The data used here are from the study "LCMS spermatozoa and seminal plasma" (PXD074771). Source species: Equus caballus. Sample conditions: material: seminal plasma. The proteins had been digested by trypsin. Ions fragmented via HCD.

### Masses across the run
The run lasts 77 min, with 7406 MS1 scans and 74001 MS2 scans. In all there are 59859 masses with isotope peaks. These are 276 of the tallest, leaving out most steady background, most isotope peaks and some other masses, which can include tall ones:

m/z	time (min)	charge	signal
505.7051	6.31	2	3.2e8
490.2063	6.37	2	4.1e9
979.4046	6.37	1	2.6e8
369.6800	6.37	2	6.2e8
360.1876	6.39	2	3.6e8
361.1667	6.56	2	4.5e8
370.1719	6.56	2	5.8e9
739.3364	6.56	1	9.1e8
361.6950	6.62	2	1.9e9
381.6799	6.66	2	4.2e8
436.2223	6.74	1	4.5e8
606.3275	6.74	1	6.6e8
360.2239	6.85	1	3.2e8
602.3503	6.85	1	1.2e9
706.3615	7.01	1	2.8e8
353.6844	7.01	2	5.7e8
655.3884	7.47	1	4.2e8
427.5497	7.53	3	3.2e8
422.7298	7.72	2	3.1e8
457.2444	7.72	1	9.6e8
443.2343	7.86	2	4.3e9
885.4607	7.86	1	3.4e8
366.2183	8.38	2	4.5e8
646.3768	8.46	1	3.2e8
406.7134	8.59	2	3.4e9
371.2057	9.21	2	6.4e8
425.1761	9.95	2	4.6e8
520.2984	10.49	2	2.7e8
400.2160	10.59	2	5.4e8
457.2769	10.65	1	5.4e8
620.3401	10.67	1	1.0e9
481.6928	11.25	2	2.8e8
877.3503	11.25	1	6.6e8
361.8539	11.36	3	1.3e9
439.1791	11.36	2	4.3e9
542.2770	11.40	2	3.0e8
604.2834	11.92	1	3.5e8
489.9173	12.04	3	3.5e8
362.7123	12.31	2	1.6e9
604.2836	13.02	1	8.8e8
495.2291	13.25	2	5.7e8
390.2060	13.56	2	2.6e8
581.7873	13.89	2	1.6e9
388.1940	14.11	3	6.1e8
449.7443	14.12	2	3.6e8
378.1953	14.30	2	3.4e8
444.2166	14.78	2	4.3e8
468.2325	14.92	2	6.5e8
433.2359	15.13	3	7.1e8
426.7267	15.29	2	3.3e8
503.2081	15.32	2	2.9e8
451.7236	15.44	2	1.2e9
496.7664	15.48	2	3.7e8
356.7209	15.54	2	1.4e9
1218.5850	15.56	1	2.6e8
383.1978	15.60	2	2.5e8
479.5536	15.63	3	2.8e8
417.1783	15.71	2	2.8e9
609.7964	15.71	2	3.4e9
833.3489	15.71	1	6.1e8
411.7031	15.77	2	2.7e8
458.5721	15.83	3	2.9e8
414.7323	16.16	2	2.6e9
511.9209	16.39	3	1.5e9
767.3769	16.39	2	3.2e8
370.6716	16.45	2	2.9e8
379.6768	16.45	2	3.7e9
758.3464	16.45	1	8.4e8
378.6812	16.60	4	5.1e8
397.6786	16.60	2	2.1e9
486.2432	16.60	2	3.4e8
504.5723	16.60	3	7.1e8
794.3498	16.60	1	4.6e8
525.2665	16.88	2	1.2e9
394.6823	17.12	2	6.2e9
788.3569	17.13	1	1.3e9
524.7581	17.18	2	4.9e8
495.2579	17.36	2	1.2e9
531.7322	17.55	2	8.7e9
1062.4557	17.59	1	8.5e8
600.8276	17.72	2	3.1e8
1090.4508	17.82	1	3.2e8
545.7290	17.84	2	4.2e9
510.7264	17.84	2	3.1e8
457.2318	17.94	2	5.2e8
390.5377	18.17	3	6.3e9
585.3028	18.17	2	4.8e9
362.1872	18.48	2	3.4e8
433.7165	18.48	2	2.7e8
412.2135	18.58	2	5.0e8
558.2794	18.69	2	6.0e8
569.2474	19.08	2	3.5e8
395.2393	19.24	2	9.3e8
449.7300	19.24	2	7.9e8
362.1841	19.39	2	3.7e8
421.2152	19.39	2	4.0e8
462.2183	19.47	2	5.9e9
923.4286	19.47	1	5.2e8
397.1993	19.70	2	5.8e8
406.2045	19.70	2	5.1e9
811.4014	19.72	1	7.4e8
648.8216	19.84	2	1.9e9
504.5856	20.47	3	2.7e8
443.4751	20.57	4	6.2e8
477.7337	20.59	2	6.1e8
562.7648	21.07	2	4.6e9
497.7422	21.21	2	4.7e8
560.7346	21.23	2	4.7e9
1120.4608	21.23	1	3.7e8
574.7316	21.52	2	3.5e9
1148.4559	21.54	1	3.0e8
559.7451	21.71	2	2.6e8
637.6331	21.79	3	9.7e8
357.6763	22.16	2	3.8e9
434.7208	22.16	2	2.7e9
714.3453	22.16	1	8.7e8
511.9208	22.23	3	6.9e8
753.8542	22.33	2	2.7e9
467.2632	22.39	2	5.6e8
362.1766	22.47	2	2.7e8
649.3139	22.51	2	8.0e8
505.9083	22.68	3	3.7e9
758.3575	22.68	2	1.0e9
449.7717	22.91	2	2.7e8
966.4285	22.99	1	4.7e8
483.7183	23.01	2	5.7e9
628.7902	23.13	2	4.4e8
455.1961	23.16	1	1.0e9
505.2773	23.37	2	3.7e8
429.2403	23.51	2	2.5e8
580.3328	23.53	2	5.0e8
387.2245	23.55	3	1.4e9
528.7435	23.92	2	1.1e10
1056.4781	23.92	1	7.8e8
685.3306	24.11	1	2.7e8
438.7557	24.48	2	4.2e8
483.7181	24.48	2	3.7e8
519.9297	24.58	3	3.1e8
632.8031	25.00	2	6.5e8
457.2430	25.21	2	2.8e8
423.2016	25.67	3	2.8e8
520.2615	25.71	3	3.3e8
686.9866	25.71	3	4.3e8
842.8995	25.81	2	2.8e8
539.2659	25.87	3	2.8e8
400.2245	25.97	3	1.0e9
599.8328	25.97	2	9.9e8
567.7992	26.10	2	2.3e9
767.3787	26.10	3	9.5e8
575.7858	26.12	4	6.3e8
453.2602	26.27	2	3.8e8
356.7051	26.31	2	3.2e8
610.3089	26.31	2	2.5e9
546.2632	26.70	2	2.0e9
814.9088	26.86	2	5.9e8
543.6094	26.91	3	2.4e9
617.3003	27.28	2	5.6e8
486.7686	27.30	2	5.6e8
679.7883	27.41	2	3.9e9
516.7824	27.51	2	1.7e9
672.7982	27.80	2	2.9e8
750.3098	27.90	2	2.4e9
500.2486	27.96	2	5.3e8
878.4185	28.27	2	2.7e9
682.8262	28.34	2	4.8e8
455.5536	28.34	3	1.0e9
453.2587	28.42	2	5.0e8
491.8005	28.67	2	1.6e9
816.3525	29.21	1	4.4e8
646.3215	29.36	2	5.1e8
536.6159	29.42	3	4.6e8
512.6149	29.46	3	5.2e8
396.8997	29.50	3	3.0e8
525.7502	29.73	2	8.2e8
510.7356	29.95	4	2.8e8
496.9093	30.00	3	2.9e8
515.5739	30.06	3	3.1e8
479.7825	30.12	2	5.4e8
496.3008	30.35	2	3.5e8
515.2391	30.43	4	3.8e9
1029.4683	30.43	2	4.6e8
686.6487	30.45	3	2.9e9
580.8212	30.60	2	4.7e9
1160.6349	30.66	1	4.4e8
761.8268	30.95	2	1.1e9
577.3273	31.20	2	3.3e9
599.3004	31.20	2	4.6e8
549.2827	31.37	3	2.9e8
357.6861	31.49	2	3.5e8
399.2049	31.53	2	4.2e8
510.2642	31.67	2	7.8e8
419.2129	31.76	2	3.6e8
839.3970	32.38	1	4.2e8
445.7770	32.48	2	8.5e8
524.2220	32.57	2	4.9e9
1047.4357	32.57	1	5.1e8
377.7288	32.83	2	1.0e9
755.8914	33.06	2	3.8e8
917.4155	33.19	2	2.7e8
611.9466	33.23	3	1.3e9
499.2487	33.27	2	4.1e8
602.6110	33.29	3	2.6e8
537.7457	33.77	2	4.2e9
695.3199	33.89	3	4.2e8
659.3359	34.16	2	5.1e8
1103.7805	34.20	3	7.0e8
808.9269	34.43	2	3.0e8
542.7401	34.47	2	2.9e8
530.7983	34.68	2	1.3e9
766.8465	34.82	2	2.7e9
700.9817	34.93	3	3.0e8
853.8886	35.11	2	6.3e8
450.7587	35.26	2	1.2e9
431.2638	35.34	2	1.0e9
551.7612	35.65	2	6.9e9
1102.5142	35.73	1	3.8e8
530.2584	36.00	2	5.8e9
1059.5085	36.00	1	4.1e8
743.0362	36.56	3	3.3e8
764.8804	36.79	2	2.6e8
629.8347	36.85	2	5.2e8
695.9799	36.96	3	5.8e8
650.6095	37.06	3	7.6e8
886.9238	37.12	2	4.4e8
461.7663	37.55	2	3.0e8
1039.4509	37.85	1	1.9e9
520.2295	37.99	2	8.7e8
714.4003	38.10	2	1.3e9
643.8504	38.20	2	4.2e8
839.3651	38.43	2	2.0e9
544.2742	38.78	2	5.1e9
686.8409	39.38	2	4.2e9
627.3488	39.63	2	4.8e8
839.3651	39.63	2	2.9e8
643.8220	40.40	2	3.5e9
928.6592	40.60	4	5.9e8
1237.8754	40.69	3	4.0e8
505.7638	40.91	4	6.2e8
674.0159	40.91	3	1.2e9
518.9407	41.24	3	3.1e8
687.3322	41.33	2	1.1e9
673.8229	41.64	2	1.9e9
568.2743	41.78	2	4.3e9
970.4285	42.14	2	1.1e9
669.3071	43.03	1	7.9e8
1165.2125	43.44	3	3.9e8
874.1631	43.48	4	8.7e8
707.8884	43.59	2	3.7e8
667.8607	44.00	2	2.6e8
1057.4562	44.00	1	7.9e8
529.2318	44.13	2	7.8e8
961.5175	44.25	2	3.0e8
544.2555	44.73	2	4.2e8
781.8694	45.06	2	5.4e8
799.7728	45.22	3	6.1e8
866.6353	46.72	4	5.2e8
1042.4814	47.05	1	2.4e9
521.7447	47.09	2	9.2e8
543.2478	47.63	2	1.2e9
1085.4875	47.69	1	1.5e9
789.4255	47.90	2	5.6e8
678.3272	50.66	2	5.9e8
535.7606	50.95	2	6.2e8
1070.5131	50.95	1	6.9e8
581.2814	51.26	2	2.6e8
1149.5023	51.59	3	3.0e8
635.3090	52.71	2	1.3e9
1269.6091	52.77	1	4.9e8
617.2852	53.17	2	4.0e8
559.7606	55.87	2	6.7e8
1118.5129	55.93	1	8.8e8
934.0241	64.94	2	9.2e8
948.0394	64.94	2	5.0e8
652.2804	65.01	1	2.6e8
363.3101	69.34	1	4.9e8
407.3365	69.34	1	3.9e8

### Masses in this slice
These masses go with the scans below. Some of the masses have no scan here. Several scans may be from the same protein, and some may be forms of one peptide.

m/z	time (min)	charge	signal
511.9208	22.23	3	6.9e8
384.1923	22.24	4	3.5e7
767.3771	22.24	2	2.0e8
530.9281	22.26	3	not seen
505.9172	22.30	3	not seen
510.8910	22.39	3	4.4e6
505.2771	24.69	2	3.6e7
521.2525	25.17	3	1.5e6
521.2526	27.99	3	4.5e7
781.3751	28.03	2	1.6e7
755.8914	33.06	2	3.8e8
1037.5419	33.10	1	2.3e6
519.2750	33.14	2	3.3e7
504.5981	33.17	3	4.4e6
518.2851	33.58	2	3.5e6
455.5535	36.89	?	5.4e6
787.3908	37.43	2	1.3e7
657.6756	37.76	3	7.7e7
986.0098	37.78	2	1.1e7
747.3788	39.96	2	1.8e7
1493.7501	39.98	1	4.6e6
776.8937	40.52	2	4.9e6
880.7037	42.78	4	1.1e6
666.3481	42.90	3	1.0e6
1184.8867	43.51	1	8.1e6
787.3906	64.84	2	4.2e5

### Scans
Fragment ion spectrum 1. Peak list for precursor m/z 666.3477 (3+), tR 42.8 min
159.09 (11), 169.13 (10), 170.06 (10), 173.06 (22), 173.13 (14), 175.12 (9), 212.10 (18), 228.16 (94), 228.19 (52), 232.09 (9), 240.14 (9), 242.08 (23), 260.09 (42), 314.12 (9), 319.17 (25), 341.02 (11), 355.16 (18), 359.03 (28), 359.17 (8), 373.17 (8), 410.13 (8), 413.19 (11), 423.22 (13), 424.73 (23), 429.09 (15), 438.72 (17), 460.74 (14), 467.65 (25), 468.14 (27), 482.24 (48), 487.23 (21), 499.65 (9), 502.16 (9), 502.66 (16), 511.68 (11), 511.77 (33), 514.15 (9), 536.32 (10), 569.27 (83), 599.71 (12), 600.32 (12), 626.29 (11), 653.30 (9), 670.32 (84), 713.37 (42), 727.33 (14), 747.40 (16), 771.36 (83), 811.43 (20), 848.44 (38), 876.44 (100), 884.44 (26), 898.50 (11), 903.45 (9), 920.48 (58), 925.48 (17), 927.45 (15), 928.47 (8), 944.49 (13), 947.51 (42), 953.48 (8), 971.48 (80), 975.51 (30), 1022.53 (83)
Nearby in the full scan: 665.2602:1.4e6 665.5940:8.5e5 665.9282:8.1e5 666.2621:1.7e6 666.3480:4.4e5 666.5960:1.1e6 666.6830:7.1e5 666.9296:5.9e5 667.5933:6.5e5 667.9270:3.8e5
Peaks accounted for: none
Best match: no confident match

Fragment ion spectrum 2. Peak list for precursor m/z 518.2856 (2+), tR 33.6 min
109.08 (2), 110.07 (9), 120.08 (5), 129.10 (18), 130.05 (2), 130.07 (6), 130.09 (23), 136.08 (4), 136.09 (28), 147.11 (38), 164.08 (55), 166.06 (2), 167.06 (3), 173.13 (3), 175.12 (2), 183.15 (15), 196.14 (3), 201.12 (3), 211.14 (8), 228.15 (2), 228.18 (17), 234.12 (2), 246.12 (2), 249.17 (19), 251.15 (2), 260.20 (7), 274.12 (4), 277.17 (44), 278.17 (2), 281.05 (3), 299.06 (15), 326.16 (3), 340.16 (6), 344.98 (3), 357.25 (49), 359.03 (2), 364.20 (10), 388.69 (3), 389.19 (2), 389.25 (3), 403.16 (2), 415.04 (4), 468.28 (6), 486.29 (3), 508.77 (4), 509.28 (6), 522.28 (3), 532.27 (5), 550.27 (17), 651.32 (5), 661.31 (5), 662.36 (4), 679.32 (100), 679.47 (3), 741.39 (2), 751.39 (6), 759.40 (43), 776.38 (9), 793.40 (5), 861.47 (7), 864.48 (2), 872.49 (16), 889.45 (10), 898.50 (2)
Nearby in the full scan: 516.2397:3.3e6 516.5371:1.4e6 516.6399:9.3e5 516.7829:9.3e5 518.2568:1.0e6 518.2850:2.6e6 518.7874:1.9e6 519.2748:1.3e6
Peaks accounted for: 110.07 H immonium | 129.10 y1-18 | 130.09 y1-17 | 136.09 a1 | 147.11 y1 | 164.08 b1 | 173.13 internal IS-28 | 183.15 internal PI-28 | 201.12 internal IS | 211.14 internal PI | 246.12 internal SW-28 | 249.17 a2 | 260.20 y2 | 274.12 internal SW | 277.17 b2 | 340.16 b5^2 | 357.25 y3 | 364.20 b3 | 388.69 b6^2 | 403.16 internal SWE | 468.28 y4-18 | 486.29 y4 | 509.28 parent-18^2 | 532.27 b4-18 | 651.32 a5 | 661.31 b5-18 | 679.32 b5 | 741.39 y6-18 | 759.40 y6 | 776.38 b6 | 861.47 a7 | 872.49 y7 | 889.45 b7
Best match: (+26)-HISWEPIK (prob. 80%) or anything else (prob. 20%)

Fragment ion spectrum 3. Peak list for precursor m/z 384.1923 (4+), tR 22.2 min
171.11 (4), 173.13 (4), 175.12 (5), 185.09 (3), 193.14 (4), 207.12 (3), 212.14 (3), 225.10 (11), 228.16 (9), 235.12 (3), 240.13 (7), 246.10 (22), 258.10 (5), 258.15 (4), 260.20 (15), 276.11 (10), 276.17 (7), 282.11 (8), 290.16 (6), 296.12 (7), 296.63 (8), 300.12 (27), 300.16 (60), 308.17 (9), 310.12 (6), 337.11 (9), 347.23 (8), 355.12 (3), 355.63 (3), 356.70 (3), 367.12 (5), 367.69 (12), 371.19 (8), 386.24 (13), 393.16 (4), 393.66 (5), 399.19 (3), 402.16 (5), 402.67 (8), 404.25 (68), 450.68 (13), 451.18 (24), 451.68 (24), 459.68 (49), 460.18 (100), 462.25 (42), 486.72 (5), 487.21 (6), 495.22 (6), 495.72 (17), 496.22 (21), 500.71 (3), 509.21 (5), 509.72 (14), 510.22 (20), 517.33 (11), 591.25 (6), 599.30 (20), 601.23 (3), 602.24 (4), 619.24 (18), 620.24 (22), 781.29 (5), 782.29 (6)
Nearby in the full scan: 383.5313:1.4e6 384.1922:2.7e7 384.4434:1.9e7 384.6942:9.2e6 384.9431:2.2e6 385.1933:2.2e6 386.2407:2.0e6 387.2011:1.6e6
Peaks accounted for: 225.10 b2 | 240.13 internal LGS-18 | 258.15 internal LGS | 260.20 y2 | 282.11 internal PSD-18 | 300.12 internal PSD | 310.12 b5^2 | 347.23 y3 | 367.12 b3-18 | 386.24 y4-18 | 393.16 b7-18^2 | 399.19 internal PSDV | 402.16 b7^2 | 404.25 y4 | 450.68 b8-18^2 | 459.68 b8^2 | 509.21 b9^2 | 517.33 y5 | 591.25 a5 | 601.23 b5-18 | 619.24 b5
Best match: HSC(cam)PHPSDVLGSLK (prob. 99%)

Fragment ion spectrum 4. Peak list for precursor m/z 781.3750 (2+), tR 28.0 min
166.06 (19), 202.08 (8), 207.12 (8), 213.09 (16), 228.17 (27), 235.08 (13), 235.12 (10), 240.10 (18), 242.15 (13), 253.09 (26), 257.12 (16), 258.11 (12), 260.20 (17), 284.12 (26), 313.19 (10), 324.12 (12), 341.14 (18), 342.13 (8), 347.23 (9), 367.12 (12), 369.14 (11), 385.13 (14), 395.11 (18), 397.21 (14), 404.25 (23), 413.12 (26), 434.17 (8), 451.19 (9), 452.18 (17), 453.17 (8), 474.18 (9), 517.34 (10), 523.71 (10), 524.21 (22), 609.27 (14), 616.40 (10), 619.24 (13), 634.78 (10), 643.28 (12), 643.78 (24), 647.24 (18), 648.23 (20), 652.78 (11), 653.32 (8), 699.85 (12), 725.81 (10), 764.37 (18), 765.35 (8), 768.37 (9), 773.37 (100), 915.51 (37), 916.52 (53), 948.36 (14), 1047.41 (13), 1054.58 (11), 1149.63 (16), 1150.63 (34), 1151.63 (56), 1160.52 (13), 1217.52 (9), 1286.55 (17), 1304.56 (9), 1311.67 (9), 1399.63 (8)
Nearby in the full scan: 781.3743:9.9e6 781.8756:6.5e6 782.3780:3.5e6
Against scan 3, this peptide measures about 28.00 Da heavier. The peaks in common include that scan's y2, y3, y4 and y5. Shifted by that mass: that scan's b2 to 253.09, b5 to 647.24.
Peaks accounted for: 166.06 b1 | 235.08 b2-18 | 253.09 b2 | 260.20 y2 | 347.23 y3 | 385.13 a3 | 404.25 y4 | 517.34 y5 | 616.40 y6 | 619.24 a5 | 647.24 b5 | 915.51 y9 | 1149.63 y11
Best match: (fo)-HSC(cam)PHPSDVLGSLK (prob. 85%) or anything else (prob. 15%)

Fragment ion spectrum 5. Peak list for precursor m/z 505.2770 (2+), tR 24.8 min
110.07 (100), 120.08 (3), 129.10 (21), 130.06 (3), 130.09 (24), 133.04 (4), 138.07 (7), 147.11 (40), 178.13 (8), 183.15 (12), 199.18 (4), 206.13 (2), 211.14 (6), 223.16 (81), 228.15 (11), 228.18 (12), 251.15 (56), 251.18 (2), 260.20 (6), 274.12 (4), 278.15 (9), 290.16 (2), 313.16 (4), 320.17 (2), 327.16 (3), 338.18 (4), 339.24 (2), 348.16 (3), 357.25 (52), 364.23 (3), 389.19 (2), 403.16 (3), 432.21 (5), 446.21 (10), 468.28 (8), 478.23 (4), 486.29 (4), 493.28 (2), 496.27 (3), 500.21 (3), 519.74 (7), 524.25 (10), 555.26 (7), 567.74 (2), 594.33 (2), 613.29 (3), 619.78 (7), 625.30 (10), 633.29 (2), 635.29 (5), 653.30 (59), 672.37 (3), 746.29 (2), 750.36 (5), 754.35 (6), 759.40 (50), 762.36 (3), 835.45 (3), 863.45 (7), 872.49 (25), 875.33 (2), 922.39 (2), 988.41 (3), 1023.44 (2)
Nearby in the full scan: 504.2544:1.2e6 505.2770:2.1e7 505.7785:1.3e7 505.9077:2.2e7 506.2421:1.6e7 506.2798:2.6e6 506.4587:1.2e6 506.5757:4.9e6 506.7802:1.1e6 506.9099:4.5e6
Peaks accounted for: 110.07 H immonium | 129.10 y1-18 | 130.09 y1-17 | 147.11 y1 | 183.15 internal PI-28 | 211.14 internal PI | 223.16 a2 | 251.15 b2 | 260.20 y2 | 274.12 internal SW | 320.17 b3-18 | 327.16 b5^2 | 338.18 b3 | 339.24 y3-18 | 357.25 y3 | 403.16 internal SWE | 468.28 y4-18 | 486.29 y4 | 496.27 parent-18^2 | 500.21 internal SWEP | 625.30 a5 | 635.29 b5-18 | 653.30 b5 | 672.37 y5 | 750.36 b6 | 759.40 y6 | 835.45 a7 | 863.45 b7 | 872.49 y7
Best match: HISWEPIK (prob. 99%)

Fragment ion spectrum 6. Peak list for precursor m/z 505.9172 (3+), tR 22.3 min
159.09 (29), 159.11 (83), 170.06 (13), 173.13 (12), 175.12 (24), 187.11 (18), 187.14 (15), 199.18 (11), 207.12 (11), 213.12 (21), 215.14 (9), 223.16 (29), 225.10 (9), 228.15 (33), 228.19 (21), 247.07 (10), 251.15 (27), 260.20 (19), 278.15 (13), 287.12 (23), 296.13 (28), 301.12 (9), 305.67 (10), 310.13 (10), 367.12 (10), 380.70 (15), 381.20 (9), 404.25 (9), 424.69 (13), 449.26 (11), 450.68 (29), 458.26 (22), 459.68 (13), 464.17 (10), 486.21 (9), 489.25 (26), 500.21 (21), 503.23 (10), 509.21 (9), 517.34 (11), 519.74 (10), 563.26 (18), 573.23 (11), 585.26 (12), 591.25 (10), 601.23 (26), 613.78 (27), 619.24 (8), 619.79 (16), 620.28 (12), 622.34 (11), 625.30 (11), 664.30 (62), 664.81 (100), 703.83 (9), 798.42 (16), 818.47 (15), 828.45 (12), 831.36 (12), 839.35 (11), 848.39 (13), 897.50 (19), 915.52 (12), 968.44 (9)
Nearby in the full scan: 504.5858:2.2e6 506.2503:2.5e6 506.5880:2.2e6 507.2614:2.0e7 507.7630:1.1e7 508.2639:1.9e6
Peaks accounted for: 260.20 y2 | 301.12 b5^2 | 367.12 b3 | 404.25 y4 | 449.26 y9-18^2 | 450.68 b8^2 | 458.26 y9^2 | 464.17 b4 | 500.21 b9^2 | 517.34 y5 | 573.23 a5 | 585.26 b11^2 | 601.23 b5 | 818.47 y8 | 897.50 y9-18 | 915.52 y9
Best match: HS(-h2o)C(cam)PHPSDVLGSLK (prob. 35%) or HSC(cam)PHPSD(-h2o)VLGSLK (prob. 20%) or HSC(cam)PHPS(-h2o)DVLGSLK (prob. 10%) or anything else (prob. 35%)
These differ only in where the modification sits.

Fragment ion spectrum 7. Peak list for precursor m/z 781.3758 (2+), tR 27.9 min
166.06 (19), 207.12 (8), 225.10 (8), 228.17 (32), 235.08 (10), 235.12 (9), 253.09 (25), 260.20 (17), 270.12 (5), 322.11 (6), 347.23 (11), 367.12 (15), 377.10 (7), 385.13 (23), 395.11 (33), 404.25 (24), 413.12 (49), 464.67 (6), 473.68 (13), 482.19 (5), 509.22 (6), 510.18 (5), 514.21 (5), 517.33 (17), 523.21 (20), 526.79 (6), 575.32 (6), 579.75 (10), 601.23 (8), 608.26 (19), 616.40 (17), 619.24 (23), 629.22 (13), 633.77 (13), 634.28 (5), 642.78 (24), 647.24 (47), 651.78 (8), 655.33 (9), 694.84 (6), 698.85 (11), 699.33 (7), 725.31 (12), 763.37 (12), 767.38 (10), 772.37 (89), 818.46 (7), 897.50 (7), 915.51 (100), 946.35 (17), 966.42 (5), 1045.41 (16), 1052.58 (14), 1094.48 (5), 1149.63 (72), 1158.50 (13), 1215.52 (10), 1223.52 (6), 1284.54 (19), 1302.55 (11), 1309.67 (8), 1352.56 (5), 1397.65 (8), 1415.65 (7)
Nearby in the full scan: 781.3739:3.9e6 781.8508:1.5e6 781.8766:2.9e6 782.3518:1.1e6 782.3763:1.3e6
The same precursor as scan 4 and at about the same time. Shared peaks include that scan's b5, y2, y3, y4, y5, y6, y9 and y11.
Peaks accounted for: 166.06 b1 | 207.12 internal PH-28 | 225.10 a2 | 235.08 b2-18 | 235.12 internal PH | 253.09 b2 | 260.20 y2 | 347.23 y3 | 385.13 a3 | 395.11 b3-18 | 404.25 y4 | 413.12 b3 | 464.67 b8-18^2 | 473.68 b8^2 | 482.19 a4 | 510.18 b4 | 514.21 b9-18^2 | 517.33 y5 | 523.21 b9^2 | 526.79 y10^2 | 575.32 y11^2 | 579.75 b10^2 | 608.26 b11^2 | 616.40 y6 | 619.24 a5 | 629.22 b5-18 | 642.78 b12-18^2 | 647.24 b5 | 651.78 b12^2 | 655.33 y12^2 | 698.85 y13^2 | 772.37 parent-18^2 | 818.46 y8 | 897.50 y9-18 | 915.51 y9 | 946.35 b8 | 1045.41 b9 | 1052.58 y10 | 1149.63 y11 | 1158.50 b10 | 1215.52 b11 | 1284.54 b12-18 | 1302.55 b12
Best match: (fo)-HSC(cam)PHPSDVLGSLK (prob. 90%)

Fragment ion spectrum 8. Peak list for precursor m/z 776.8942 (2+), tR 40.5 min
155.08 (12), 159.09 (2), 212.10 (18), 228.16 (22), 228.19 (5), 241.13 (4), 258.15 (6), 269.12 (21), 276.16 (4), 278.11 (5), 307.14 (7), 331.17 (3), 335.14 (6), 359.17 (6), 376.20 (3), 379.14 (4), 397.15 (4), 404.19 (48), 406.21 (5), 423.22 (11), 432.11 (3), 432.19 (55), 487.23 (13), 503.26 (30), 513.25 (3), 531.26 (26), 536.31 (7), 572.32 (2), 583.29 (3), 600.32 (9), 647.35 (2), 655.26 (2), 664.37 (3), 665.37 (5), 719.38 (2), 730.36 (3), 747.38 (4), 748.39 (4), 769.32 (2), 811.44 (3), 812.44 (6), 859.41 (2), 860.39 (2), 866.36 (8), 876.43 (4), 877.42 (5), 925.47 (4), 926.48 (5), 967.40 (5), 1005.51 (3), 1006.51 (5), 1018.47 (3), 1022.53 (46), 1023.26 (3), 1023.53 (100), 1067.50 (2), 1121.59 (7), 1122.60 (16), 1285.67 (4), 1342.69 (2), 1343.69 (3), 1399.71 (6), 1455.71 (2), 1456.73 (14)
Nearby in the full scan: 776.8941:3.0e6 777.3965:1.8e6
Peaks accounted for: 155.08 b2 | 212.10 b3 | 241.13 a4 | 258.15 y2-18 | 269.12 b4 | 276.16 y2 | 278.11 internal GGY | 335.14 internal GGGY | 359.17 internal PNF | 404.19 a5 | 423.22 y3 | 432.19 b5 | 487.23 internal PNFQ | 503.26 a6 | 513.25 b6-18 | 531.26 b6 | 536.31 y4 | 600.32 internal PNFQL | 664.37 y5 | 747.38 internal PNFQLF | 811.44 y6 | 1005.51 y8-17 | 1022.53 y8 | 1121.59 y9
Best match: PGGGYVPNFQLFEK (prob. 99%)

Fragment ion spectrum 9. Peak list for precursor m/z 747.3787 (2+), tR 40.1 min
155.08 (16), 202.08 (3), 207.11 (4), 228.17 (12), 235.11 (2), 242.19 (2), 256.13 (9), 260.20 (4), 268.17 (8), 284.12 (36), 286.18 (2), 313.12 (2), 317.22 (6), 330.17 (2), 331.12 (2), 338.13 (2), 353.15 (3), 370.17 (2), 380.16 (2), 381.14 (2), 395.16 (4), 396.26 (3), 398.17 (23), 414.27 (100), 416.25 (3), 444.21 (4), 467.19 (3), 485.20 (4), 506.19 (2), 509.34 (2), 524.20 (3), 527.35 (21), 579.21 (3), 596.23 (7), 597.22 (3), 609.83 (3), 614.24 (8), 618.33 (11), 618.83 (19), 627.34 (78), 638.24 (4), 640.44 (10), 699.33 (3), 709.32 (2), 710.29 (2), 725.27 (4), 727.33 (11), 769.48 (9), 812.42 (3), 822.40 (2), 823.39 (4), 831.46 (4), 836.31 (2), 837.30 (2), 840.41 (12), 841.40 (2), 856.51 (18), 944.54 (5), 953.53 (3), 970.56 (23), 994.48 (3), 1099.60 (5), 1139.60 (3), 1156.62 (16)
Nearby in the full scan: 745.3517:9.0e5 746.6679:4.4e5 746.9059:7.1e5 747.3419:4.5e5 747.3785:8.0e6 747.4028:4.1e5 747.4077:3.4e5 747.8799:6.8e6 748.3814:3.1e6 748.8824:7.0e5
Peaks accounted for: 155.08 internal PG | 202.08 internal NS | 242.19 y2-18 | 260.20 y2 | 268.17 internal LPG | 284.12 internal EPG | 313.12 internal ENS-18 | 317.22 y3 | 330.17 internal SEI | 331.12 internal ENS | 338.13 b3 | 395.16 b4 | 396.26 y4-18 | 398.17 internal PGEN | 414.27 y4 | 444.21 internal NSEI | 485.20 internal PGENS | 506.19 b5-18 | 524.20 b5 | 527.35 y5 | 614.24 internal PGENSE | 618.33 y12-18^2 | 618.83 y12-17^2 | 627.34 y12^2 | 638.24 b6 | 640.44 y6 | 725.27 b7 | 769.48 y7 | 836.31 b8-18 | 837.30 b8-17 | 856.51 y8 | 953.53 y9-17 | 970.56 y9 | 1099.60 y10 | 1139.60 y11-17 | 1156.62 y11
Best match: (pyro)-QEPGENSEILPGLK (prob. 99%)

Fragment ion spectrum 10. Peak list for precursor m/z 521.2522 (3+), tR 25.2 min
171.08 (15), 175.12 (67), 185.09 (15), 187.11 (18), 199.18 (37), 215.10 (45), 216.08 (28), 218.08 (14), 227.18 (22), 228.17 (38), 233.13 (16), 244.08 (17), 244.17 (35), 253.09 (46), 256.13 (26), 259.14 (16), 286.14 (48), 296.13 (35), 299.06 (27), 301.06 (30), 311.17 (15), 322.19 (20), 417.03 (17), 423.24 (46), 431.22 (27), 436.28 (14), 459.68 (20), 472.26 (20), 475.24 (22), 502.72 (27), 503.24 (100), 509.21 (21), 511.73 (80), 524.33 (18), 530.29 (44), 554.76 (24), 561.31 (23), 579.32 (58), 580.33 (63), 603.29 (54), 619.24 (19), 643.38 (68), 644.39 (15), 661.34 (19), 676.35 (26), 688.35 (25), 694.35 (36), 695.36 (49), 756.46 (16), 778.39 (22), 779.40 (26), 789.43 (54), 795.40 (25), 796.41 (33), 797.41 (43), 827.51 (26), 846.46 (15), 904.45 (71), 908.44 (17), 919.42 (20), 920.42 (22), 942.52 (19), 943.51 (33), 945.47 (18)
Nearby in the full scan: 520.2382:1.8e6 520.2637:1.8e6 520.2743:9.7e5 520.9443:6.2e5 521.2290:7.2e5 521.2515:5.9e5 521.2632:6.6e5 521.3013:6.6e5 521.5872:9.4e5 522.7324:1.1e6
Peaks accounted for: 459.68 b8^2 | 472.26 y9^2 | 509.21 b9^2 | 619.24 b5 | 644.39 y6 | 846.46 y8 | 943.51 y9
Best match: HSC(cam)PHPSDVLGS(fo)LK (prob. 30%) or anything else (prob. 70%)

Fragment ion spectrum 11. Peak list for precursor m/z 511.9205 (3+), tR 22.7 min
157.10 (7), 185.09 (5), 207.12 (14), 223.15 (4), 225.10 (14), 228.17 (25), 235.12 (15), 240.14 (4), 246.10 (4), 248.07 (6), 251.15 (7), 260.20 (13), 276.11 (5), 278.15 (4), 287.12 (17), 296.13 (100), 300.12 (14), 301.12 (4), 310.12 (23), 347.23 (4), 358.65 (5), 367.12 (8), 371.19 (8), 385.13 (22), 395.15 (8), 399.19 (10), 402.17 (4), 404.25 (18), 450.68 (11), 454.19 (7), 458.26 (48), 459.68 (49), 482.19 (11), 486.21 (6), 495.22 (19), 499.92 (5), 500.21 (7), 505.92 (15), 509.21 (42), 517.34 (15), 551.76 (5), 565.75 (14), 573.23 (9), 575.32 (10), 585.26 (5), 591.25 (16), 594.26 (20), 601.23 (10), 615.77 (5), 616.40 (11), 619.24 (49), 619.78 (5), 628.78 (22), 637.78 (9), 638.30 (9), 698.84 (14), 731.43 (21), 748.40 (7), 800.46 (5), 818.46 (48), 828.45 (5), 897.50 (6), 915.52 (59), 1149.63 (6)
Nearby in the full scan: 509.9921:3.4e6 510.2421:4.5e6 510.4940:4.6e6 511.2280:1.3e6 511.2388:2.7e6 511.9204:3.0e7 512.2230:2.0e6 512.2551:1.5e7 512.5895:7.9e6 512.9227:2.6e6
The same neutral mass as scan 3, at another charge and at about the same time. Shared peaks include that scan's b5^2, b7^2, b8^2, b9^2, y2, y3, y4 and y5.
Peaks accounted for: 157.10 internal PS-28 | 185.09 internal PS | 207.12 internal PH-28 | 225.10 b2 | 235.12 internal PH | 248.07 internal SC(cam) | 260.20 y2 | 300.12 internal PSD | 301.12 b5-18^2 | 310.12 b5^2 | 347.23 y3 | 358.65 b6^2 | 367.12 b3-18 | 385.13 b3 | 395.15 internal C(cam)PH | 399.19 internal PSDV | 402.17 b7^2 | 404.25 y4 | 450.68 b8-18^2 | 454.19 a4 | 458.26 y9^2 | 459.68 b8^2 | 482.19 b4 | 500.21 b9-18^2 | 505.92 parent-18^3 | 509.21 b9^2 | 517.34 y5 | 565.75 b10^2 | 575.32 y11^2 | 585.26 b11-18^2 | 591.25 a5 | 594.26 b11^2 | 601.23 b5-18 | 616.40 y6 | 619.24 b5 | 628.78 b12-18^2 | 637.78 b12^2 | 698.84 y13^2 | 731.43 y7 | 800.46 y8-18 | 818.46 y8 | 897.50 y9-18 | 915.52 y9 | 1149.63 y11
Best match: HSC(cam)PHPSDVLGSLK (prob. 99%)

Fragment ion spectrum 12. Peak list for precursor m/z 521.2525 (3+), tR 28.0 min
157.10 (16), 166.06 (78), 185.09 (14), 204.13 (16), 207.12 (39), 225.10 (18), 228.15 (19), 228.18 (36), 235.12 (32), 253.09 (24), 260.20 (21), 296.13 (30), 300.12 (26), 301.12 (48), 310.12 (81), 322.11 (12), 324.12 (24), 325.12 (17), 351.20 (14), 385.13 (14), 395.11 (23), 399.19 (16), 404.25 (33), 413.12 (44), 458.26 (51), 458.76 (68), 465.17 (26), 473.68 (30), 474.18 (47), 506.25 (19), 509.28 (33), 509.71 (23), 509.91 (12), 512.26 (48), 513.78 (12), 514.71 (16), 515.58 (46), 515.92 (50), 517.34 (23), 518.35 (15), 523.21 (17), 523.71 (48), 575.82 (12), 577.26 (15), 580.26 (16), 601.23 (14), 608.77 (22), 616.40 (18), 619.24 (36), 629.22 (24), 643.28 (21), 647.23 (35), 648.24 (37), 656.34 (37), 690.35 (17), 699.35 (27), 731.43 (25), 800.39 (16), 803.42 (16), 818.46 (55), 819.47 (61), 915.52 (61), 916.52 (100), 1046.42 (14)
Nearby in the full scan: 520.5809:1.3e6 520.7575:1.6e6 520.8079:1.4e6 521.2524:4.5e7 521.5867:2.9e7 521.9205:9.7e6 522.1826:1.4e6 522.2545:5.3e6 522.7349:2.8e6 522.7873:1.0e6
Same neutral mass as scan 4, in a different charge state and at about the same time. The peaks in common include that scan's b1, b2, b5, y2, y4, y5, y6 and y9.
Peaks accounted for: 166.06 b1 | 225.10 a2 | 253.09 b2 | 260.20 y2 | 300.12 internal PSD | 324.12 b5^2 | 385.13 a3 | 399.19 internal PSDV | 404.25 y4 | 413.12 b3 | 458.26 y9^2 | 473.68 b8^2 | 515.58 parent-17^3 | 515.92 parent-17^3 isotope | 517.34 y5 | 523.21 b9^2 | 616.40 y6 | 619.24 a5 | 629.22 b5-18 | 647.23 b5 | 731.43 y7 | 818.46 y8 | 915.52 y9
Best match: (fo)-HSC(cam)PHPSDVLGSLK (prob. 80%) or HS(fo)C(cam)PHPSDVLGSLK (prob. 5%) or anything else (prob. 15%)
These differ only in where the modification sits.

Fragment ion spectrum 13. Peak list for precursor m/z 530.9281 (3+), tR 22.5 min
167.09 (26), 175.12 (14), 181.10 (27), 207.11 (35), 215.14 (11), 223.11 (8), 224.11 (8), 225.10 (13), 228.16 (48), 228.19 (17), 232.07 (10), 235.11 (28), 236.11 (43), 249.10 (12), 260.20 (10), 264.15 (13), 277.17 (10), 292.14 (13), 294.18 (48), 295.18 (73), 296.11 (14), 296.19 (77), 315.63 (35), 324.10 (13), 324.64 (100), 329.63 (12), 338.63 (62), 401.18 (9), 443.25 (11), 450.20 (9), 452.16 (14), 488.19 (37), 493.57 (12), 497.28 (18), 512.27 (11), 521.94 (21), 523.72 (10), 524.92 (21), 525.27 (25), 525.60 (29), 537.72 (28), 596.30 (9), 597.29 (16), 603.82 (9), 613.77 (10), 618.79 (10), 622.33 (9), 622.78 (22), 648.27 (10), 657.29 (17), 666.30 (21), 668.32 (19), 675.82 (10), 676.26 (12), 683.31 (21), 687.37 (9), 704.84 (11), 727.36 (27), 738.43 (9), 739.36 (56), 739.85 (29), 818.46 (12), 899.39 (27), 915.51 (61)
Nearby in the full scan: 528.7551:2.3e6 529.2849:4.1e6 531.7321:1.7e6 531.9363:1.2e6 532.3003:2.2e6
Compared with scan 3, the neutral mass is about 57.02 Da heavier. The peaks in common include scan 3's b2 and y2. Shifted by that mass, divided by the ion's charge: scan 3's b5 to 676.26, b5^2 to 338.63, b8^2 to 488.19, b9^2 to 537.72.
Peaks accounted for: 225.10 b2 | 260.20 y2 | 329.63 b5-18^2 | 338.63 b5^2 | 488.19 b8^2 | 512.27 internal PSDVL | 524.92 parent-18^3 | 537.72 b9^2 | 603.82 y11^2 | 613.77 b11-18^2 | 622.78 b11^2 | 657.29 b12-18^2 | 666.30 b12^2 | 676.26 b5 | 727.36 y13^2 | 818.46 y8 | 915.51 y9
Best match: HSC(cam)PH(cam)PSDVLGSLK (prob. 75%) or anything else (prob. 25%)

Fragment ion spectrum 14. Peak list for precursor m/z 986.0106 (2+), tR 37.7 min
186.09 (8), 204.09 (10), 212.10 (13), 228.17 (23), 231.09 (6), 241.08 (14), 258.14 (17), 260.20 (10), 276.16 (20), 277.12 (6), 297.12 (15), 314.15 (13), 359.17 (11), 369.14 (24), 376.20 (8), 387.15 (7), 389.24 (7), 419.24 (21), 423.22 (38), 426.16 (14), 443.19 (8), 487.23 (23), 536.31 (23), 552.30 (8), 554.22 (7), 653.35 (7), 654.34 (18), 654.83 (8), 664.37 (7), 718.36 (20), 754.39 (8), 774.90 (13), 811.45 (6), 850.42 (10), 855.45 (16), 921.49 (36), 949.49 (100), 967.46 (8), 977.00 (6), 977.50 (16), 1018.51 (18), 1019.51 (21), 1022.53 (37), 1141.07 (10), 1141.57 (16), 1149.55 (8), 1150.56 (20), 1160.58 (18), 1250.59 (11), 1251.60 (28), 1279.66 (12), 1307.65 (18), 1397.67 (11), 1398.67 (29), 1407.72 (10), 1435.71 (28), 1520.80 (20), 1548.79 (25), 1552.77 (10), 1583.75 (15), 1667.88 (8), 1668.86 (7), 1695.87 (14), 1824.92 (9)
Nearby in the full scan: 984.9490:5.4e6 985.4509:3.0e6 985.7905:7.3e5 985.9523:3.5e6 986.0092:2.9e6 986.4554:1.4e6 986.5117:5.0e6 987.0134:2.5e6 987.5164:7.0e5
Relative to scan 8, the neutral mass is about 418.23 Da heavier. Shared peaks include that scan's y2, y3, y4, y5 and y8. Moved by the same mass: that scan's b5 to 850.42 (b8 here), b6 to 949.49 (b9 here).
Peaks accounted for: 212.10 internal PN | 258.14 y2-18 | 276.16 y2 | 277.12 internal FE | 359.17 internal PNF | 419.24 b3 | 423.22 y3 | 487.23 internal PNFQ | 536.31 y4 | 552.30 y9-18^2 | 664.37 y5 | 718.36 b13^2 | 774.90 b14^2 | 850.42 b8 | 921.49 a9 | 949.49 b9 | 977.00 parent-18^2 | 977.50 parent-17^2 | 1022.53 y8 | 1160.58 b11 | 1279.66 a12 | 1307.65 b12 | 1407.72 a13 | 1435.71 b13 | 1520.80 a14 | 1548.79 b14 | 1552.77 y14 | 1695.87 b15 | 1824.92 b16
Best match: YVRPGGGYVPNFQLFEK (prob. 99%)
Likely co-fragmented peptide: EEQGQFTMYTTTYELK, charge 2, m/z 984.95; its peaks: 260.20 y2 | 387.15 b3 | 389.24 y3 | 653.35 y5 | 754.39 y6 | 855.45 y7 | 1018.51 y8 | 1149.55 y9 | 1250.59 y10 | 1397.67 y11

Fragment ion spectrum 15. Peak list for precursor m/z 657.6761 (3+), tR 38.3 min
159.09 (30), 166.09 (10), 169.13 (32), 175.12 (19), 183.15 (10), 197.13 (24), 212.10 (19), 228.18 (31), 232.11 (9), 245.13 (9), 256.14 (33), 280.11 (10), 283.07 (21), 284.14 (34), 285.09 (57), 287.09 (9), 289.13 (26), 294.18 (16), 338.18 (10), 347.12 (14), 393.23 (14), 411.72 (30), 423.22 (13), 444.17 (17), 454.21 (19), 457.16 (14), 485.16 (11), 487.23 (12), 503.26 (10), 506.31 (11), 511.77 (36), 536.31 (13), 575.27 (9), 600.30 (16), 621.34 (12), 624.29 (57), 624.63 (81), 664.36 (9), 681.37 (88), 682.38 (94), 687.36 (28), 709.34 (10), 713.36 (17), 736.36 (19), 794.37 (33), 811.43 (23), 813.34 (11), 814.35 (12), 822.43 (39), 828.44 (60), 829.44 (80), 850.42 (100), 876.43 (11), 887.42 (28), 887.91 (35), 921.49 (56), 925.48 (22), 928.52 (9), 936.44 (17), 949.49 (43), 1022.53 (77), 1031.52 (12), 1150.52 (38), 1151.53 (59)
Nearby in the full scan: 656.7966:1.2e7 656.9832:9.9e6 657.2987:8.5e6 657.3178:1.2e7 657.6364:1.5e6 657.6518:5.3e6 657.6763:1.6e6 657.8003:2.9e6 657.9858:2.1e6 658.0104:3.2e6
The same neutral mass as scan 14, at another charge. The peaks in common include that scan's b8, b9, y3, y4, y5 and y8.
Peaks accounted for: 212.10 internal PGG | 245.13 b2-18 | 423.22 y3 | 487.23 internal PNFQ | 503.26 y8-17^2 | 511.77 y8^2 | 536.31 y4 | 664.36 y5 | 687.36 b7 | 811.43 y6 | 822.43 a8 | 850.42 b8 | 921.49 a9 | 925.48 y7 | 949.49 b9 | 1022.53 y8
Best match: YVRPGGGYVPNFQLFEK (prob. 99%)

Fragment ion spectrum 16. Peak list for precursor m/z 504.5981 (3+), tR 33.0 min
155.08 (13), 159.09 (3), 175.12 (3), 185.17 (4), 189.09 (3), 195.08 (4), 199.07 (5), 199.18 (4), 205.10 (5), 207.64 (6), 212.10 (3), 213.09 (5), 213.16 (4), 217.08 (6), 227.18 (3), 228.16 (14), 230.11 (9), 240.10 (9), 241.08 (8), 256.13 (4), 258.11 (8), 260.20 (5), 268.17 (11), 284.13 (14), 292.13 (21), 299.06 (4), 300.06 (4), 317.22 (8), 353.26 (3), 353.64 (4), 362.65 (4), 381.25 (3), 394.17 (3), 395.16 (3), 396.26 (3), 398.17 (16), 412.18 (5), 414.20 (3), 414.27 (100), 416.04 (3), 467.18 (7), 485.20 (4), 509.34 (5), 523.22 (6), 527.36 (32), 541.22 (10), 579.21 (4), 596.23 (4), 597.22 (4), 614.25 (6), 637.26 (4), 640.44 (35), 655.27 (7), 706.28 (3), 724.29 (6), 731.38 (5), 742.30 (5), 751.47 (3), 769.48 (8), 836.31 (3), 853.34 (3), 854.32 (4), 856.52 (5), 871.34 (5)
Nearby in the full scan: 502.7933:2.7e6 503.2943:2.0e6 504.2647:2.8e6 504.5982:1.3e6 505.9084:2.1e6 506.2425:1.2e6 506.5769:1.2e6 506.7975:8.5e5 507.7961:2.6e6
Peaks accounted for: 155.08 internal PG | 189.09 internal SE-28 | 199.07 internal SE-18 | 199.18 internal IL-28 | 207.64 y4^2 | 217.08 internal SE | 227.18 internal IL | 230.11 a2 | 240.10 b2-18 | 241.08 b2-17 | 258.11 b2 | 260.20 y2 | 268.17 internal LPG | 284.13 internal EPG | 317.22 y3 | 381.25 internal ILPG | 394.17 b4-18 | 395.16 b4-17 | 396.26 y4-18 | 398.17 internal PGEN | 412.18 b4 | 414.27 y4 | 485.20 internal PGENS | 523.22 b5-18 | 527.36 y5 | 541.22 b5 | 614.25 internal PGENSE | 637.26 b6-18 | 640.44 y6 | 655.27 b6 | 724.29 b7-18 | 742.30 b7 | 751.47 y7-18 | 769.48 y7 | 853.34 b8-18 | 854.32 b8-17 | 856.52 y8 | 871.34 b8
Best match: QEPGENSEILPGLK picked at isotope +1 (prob. 99%)

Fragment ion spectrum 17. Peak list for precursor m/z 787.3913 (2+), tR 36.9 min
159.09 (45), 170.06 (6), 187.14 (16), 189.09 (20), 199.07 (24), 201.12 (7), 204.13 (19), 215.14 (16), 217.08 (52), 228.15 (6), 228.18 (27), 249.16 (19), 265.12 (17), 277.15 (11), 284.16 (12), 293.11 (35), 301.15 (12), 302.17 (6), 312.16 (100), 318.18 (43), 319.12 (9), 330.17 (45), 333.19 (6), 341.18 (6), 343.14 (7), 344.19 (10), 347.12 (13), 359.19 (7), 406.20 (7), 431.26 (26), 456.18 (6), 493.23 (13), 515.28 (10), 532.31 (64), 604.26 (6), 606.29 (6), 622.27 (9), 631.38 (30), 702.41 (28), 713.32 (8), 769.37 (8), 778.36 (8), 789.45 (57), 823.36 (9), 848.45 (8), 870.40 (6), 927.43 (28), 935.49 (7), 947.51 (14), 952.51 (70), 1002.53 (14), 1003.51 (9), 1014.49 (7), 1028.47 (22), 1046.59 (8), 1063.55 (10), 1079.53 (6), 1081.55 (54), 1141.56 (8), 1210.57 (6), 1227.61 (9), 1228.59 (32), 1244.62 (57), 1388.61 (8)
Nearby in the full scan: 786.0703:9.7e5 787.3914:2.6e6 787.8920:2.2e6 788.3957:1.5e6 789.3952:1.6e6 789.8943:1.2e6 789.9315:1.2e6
Peaks accounted for: 187.14 internal TI-28 | 189.09 a2 | 199.07 b2-18 | 201.12 internal VT | 204.13 y2 | 215.14 internal TI | 217.08 b2 | 249.16 internal IY-28 | 265.12 internal YE-28 | 277.15 internal IY | 293.11 internal YE | 301.15 y3-17 | 302.17 a3 | 312.16 b3-18 | 318.18 y3 | 330.17 b3 | 359.19 internal SAVT | 406.20 internal IYE | 431.26 y4 | 493.23 b4 | 515.28 y5-17 | 532.31 y5 | 604.26 b5-18 | 622.27 b5 | 631.38 y6 | 702.41 y7 | 789.45 y8 | 935.49 y9-17 | 952.51 y9 | 1063.55 y10-18 | 1081.55 y10 | 1244.62 y11
Best match: DTIYEYSAVTLNGK (prob. 99%)

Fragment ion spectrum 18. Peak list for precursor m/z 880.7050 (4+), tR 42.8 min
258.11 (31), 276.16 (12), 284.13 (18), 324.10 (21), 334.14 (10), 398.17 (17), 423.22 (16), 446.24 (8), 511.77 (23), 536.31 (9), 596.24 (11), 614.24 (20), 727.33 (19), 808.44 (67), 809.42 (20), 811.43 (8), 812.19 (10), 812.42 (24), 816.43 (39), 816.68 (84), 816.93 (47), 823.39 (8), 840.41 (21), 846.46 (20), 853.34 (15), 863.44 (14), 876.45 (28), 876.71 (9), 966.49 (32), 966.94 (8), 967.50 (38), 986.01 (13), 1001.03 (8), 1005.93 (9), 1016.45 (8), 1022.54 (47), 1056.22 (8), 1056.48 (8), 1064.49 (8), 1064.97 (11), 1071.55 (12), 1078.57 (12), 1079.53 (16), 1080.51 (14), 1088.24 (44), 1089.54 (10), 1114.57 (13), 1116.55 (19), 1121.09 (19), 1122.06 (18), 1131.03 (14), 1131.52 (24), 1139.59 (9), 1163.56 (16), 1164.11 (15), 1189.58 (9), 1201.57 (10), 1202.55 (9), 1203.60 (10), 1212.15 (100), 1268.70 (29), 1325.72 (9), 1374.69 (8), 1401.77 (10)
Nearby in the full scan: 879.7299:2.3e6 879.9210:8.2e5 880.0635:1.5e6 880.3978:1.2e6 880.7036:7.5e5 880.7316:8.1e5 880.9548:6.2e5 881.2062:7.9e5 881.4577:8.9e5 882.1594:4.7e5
Peaks accounted for: 258.11 b2 | 276.16 y2 | 284.13 internal EPG | 398.17 internal PGEN | 423.22 y3 | 511.77 y8^2 | 536.31 y4 | 808.44 y21^3 | 811.43 y6 | 816.43 y29^4 | 816.68 y29^4 isotope | 816.93 y29^4 2nd isotope | 853.34 b8-18 | 876.45 parent-17^4 | 876.71 parent-17^4 isotope | 986.01 y17^2 | 1022.54 y8 | 1078.57 y18^2 | 1088.24 y29^3 | 1212.15 y21^2 | 1268.70 y22^2
Best match: QEPGENSEILPGLK(cam)YVRPGGGYVPNFQLFEK (prob. 40%) or anything else (prob. 60%)

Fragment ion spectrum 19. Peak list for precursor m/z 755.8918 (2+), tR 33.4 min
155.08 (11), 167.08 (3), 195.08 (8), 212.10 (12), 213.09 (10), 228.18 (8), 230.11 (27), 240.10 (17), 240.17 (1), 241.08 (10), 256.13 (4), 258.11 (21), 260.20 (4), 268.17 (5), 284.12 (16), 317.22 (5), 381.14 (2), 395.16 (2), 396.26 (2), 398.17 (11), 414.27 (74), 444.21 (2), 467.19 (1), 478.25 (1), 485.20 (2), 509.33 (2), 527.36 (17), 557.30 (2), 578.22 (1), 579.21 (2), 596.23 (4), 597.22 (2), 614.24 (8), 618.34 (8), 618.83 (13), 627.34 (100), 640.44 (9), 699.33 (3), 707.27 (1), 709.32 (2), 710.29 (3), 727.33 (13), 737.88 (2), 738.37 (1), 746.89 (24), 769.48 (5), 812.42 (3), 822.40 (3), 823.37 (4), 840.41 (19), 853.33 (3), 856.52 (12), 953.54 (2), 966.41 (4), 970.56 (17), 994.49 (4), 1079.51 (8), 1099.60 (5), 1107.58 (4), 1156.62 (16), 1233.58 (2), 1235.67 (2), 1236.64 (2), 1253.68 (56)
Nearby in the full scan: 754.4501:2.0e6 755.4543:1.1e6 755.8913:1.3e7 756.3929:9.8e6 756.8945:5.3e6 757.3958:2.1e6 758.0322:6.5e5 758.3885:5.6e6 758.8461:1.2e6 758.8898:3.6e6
Against scan 9, the neutral mass is about 17.03 Da heavier. The peaks in common include scan 9's y5, y6, y7, y8, y9, y10, y11 and y12^2.
Peaks accounted for: 155.08 internal PG | 230.11 a2 | 240.10 b2-18 | 241.08 b2-17 | 258.11 b2 | 260.20 y2 | 268.17 internal LPG | 284.12 internal EPG | 317.22 y3 | 395.16 b4-17 | 396.26 y4-18 | 398.17 internal PGEN | 414.27 y4 | 444.21 internal NSEI | 485.20 internal PGENS | 527.36 y5 | 614.24 internal PGENSE | 618.34 y12-18^2 | 618.83 y12-17^2 | 627.34 y12^2 | 640.44 y6 | 746.89 parent-18^2 | 769.48 y7 | 853.33 b8-18 | 856.52 y8 | 953.54 y9-17 | 966.41 b9-18 | 970.56 y9 | 1079.51 b10-18 | 1099.60 y10 | 1156.62 y11 | 1233.58 b12-18 | 1235.67 y12-18 | 1236.64 y12-17 | 1253.68 y12
Best match: QEPGENSEILPGLK (prob. 99%)

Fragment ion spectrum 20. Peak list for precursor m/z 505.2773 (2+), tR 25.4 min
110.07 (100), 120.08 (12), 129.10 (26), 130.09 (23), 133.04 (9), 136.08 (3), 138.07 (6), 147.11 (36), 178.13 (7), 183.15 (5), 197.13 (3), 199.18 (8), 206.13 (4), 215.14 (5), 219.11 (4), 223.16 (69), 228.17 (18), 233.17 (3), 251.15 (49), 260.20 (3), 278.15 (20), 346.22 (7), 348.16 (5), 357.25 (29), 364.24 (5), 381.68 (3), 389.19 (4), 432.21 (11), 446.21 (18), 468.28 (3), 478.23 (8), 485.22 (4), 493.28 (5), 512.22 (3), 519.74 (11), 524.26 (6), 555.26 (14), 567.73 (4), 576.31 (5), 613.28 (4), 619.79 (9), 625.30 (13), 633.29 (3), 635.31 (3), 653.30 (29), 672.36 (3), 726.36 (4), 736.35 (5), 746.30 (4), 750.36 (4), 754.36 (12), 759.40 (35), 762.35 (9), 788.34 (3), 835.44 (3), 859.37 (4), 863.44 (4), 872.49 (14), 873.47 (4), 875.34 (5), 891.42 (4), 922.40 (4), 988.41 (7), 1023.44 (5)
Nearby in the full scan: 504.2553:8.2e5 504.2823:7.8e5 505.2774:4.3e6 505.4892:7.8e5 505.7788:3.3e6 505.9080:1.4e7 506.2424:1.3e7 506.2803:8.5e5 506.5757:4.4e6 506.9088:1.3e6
The same precursor as scan 5. The peaks in common include that scan's b6, b7, y1, y2, y3, y5, y6 and y7.
Peaks accounted for: 110.07 H immonium | 129.10 y1-18 | 130.09 y1-17 | 147.11 y1 | 223.16 a2 | 251.15 b2 | 260.20 y2 | 357.25 y3 | 468.28 y4-18 | 524.26 b4 | 653.30 b5 | 672.36 y5 | 750.36 b6 | 759.40 y6 | 835.44 a7 | 863.44 b7 | 872.49 y7
Best match: HISWEPIK (prob. 99%)

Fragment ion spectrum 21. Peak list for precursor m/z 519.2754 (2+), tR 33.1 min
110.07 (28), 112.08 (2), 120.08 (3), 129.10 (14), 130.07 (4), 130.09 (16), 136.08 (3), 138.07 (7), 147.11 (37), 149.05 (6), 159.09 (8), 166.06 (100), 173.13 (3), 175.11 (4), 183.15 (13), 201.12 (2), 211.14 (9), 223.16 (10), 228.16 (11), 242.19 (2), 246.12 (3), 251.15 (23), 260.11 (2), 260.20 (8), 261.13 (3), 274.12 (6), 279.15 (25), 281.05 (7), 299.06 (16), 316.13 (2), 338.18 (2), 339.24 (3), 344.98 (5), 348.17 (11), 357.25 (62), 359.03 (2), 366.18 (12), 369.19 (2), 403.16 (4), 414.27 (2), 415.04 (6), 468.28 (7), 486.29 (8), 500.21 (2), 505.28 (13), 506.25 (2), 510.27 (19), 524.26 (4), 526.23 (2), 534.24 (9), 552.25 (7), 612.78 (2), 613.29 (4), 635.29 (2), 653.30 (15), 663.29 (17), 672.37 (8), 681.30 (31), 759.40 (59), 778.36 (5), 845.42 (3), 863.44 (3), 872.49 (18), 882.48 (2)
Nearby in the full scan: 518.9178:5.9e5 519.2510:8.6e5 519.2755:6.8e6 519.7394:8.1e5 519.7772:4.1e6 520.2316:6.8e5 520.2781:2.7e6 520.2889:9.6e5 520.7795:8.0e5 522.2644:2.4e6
Against scan 20, this peptide measures about 28.00 Da heavier. Recurring here: scan 20's y1, y2, y3, y5, y6 and y7. Shifted by that mass: that scan's b2 to 279.15, b5 to 681.30, b6 to 778.36.
Peaks accounted for: 110.07 H immonium | 129.10 y1-18 | 130.09 y1-17 | 138.07 a1 | 147.11 y1 | 159.09 W immonium | 166.06 b1 | 173.13 internal IS-28 | 183.15 internal PI-28 | 201.12 internal IS | 211.14 internal PI | 242.19 y2-18 | 246.12 internal SW-28 | 251.15 a2 | 260.20 y2 | 261.13 b2-18 | 274.12 internal SW | 279.15 b2 | 316.13 internal WE | 338.18 a3 | 348.17 b3-18 | 357.25 y3 | 366.18 b3 | 403.16 internal SWE | 468.28 y4-18 | 486.29 y4 | 500.21 internal SWEP | 510.27 parent-18^2 | 534.24 b4-18 | 653.30 a5 | 663.29 b5-18 | 672.37 y5 | 681.30 b5 | 759.40 y6 | 778.36 b6 | 872.49 y7
Best match: (fo)-HISWEPIK (prob. 90%)

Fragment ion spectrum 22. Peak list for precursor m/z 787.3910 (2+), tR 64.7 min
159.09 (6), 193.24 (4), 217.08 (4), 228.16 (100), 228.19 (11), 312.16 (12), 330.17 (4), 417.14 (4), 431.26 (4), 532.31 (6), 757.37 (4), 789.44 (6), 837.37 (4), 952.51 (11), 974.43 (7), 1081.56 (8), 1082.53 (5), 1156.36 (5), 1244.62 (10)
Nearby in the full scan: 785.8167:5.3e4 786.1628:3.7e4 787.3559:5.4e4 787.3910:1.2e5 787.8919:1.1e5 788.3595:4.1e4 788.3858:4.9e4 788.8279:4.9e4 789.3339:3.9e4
Same precursor as scan 17, but 28 min later. The peaks in common include that scan's b2, b3, y4, y5, y8, y9, y10 and y11.
Peaks accounted for: 217.08 b2 | 312.16 b3-18 | 330.17 b3 | 431.26 y4 | 532.31 y5 | 789.44 y8 | 952.51 y9 | 1081.56 y10 | 1244.62 y11
Best match: DTIYEYSAVTLNGK (prob. 99%)

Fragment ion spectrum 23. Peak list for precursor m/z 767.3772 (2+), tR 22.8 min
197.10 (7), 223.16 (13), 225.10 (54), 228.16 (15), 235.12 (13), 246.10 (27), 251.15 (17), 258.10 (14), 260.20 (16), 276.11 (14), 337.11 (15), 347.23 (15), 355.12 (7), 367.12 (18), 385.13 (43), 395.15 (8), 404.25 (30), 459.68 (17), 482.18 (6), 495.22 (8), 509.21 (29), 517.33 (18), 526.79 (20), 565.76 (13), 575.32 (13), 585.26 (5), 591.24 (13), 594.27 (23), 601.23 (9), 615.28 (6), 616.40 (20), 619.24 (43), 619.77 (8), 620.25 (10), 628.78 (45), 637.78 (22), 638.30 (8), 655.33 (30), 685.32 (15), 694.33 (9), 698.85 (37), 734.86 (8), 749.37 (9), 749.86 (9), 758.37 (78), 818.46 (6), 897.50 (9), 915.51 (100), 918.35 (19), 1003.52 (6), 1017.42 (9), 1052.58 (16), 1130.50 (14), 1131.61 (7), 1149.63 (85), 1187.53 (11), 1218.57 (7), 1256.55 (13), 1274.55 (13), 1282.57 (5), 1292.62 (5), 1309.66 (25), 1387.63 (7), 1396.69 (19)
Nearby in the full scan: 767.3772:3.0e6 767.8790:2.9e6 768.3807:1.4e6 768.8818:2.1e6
The same neutral mass as scan 11, in a different charge state and at about the same time. Shared peaks include that scan's y4, y5, y6, y8, y9, y11, y11^2 and y13^2.
Peaks accounted for: 197.10 a2 | 225.10 b2 | 235.12 internal PH | 260.20 y2 | 347.23 y3 | 367.12 b3-18 | 385.13 b3 | 395.15 internal C(cam)PH | 404.25 y4 | 459.68 b8^2 | 482.18 b4 | 509.21 b9^2 | 517.33 y5 | 526.79 y10^2 | 565.76 b10^2 | 575.32 y11^2 | 585.26 b11-18^2 | 591.24 a5 | 594.27 b11^2 | 601.23 b5-18 | 616.40 y6 | 619.24 b5 | 628.78 b12-18^2 | 637.78 b12^2 | 655.33 y12^2 | 685.32 b13-18^2 | 694.33 b13^2 | 698.85 y13^2 | 758.37 parent-18^2 | 818.46 y8 | 897.50 y9-18 | 915.51 y9 | 918.35 b8 | 1017.42 b9 | 1052.58 y10 | 1130.50 b10 | 1131.61 y11-18 | 1149.63 y11 | 1187.53 b11 | 1256.55 b12-18 | 1274.55 b12 | 1292.62 y12-17 | 1309.66 y12 | 1387.63 b13 | 1396.69 y13
Best match: HSC(cam)PHPSDVLGSLK (prob. 99%)

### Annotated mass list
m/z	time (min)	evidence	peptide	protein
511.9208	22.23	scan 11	HSC(cam)PHPSDVLGSLK	Glutathione peroxidase (A0A3Q2KSE6)
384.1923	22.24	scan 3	HSC(cam)PHPSDVLGSLK	Glutathione peroxidase (A0A3Q2KSE6)
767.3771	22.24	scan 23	HSC(cam)PHPSDVLGSLK	Glutathione peroxidase (A0A3Q2KSE6)
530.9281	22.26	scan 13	HSC(cam)PH(cam)PSDVLGSLK (uncertain)	Glutathione peroxidase (A0A3Q2KSE6), if the peptide is right
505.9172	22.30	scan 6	HS(-h2o)C(cam)PHPSDVLGSLK (only a guess)	Glutathione peroxidase (A0A3Q2KSE6), if the peptide is right
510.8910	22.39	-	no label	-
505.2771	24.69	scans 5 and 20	HISWEPIK	Glutathione peroxidase (A0A3Q2KSE6)
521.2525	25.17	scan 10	HSC(cam)PHPSDVLGS(fo)LK (only a guess)	Glutathione peroxidase (A0A3Q2KSE6), if the peptide is right
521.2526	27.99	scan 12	(fo)-HSC(cam)PHPSDVLGSLK (site uncertain)	Glutathione peroxidase (A0A3Q2KSE6)
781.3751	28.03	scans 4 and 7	(fo)-HSC(cam)PHPSDVLGSLK	Glutathione peroxidase (A0A3Q2KSE6)
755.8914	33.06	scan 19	QEPGENSEILPGLK	Glutathione peroxidase (A0A3Q2KSE6)
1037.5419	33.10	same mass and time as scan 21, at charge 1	(fo)-HISWEPIK	Glutathione peroxidase (A0A3Q2KSE6)
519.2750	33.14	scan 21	(fo)-HISWEPIK	Glutathione peroxidase (A0A3Q2KSE6)
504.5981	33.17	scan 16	QEPGENSEILPGLK picked at isotope +1	Glutathione peroxidase (A0A3Q2KSE6)
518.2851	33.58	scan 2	(+26)-HISWEPIK (uncertain)	Glutathione peroxidase (A0A3Q2KSE6), if the peptide is right
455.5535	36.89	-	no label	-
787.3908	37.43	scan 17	DTIYEYSAVTLNGK	Glutathione peroxidase (A0A3Q2KSE6)
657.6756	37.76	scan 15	YVRPGGGYVPNFQLFEK	Glutathione peroxidase (A0A3Q2KSE6)
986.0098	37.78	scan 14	YVRPGGGYVPNFQLFEK	Glutathione peroxidase (A0A3Q2KSE6)
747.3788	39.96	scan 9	(pyro)-QEPGENSEILPGLK	Glutathione peroxidase (A0A3Q2KSE6)
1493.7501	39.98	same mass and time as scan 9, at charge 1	(pyro)-QEPGENSEILPGLK	Glutathione peroxidase (A0A3Q2KSE6)
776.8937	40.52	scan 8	PGGGYVPNFQLFEK	Glutathione peroxidase (A0A3Q2KSE6)
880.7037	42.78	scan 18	QEPGENSEILPGLK(cam)YVRPGGGYVPNFQLFEK (only a guess)	Glutathione peroxidase (A0A3Q2KSE6), if the peptide is right
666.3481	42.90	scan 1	no label	-
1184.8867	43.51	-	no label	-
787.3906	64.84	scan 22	DTIYEYSAVTLNGK	Glutathione peroxidase (A0A3Q2KSE6)

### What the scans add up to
- Scans 3, 4, 5, 7, 8, 9, 11, 12, 14, 15, 16, 17, 19, 20, 21, 22 and 23: 6 peptides of Glutathione peroxidase (A0A3Q2KSE6). These scans cover residues 54-67, 123-153 and 170-191 of its 240 residues. Scans 2, 6, 10, 13 and 18 may belong here too.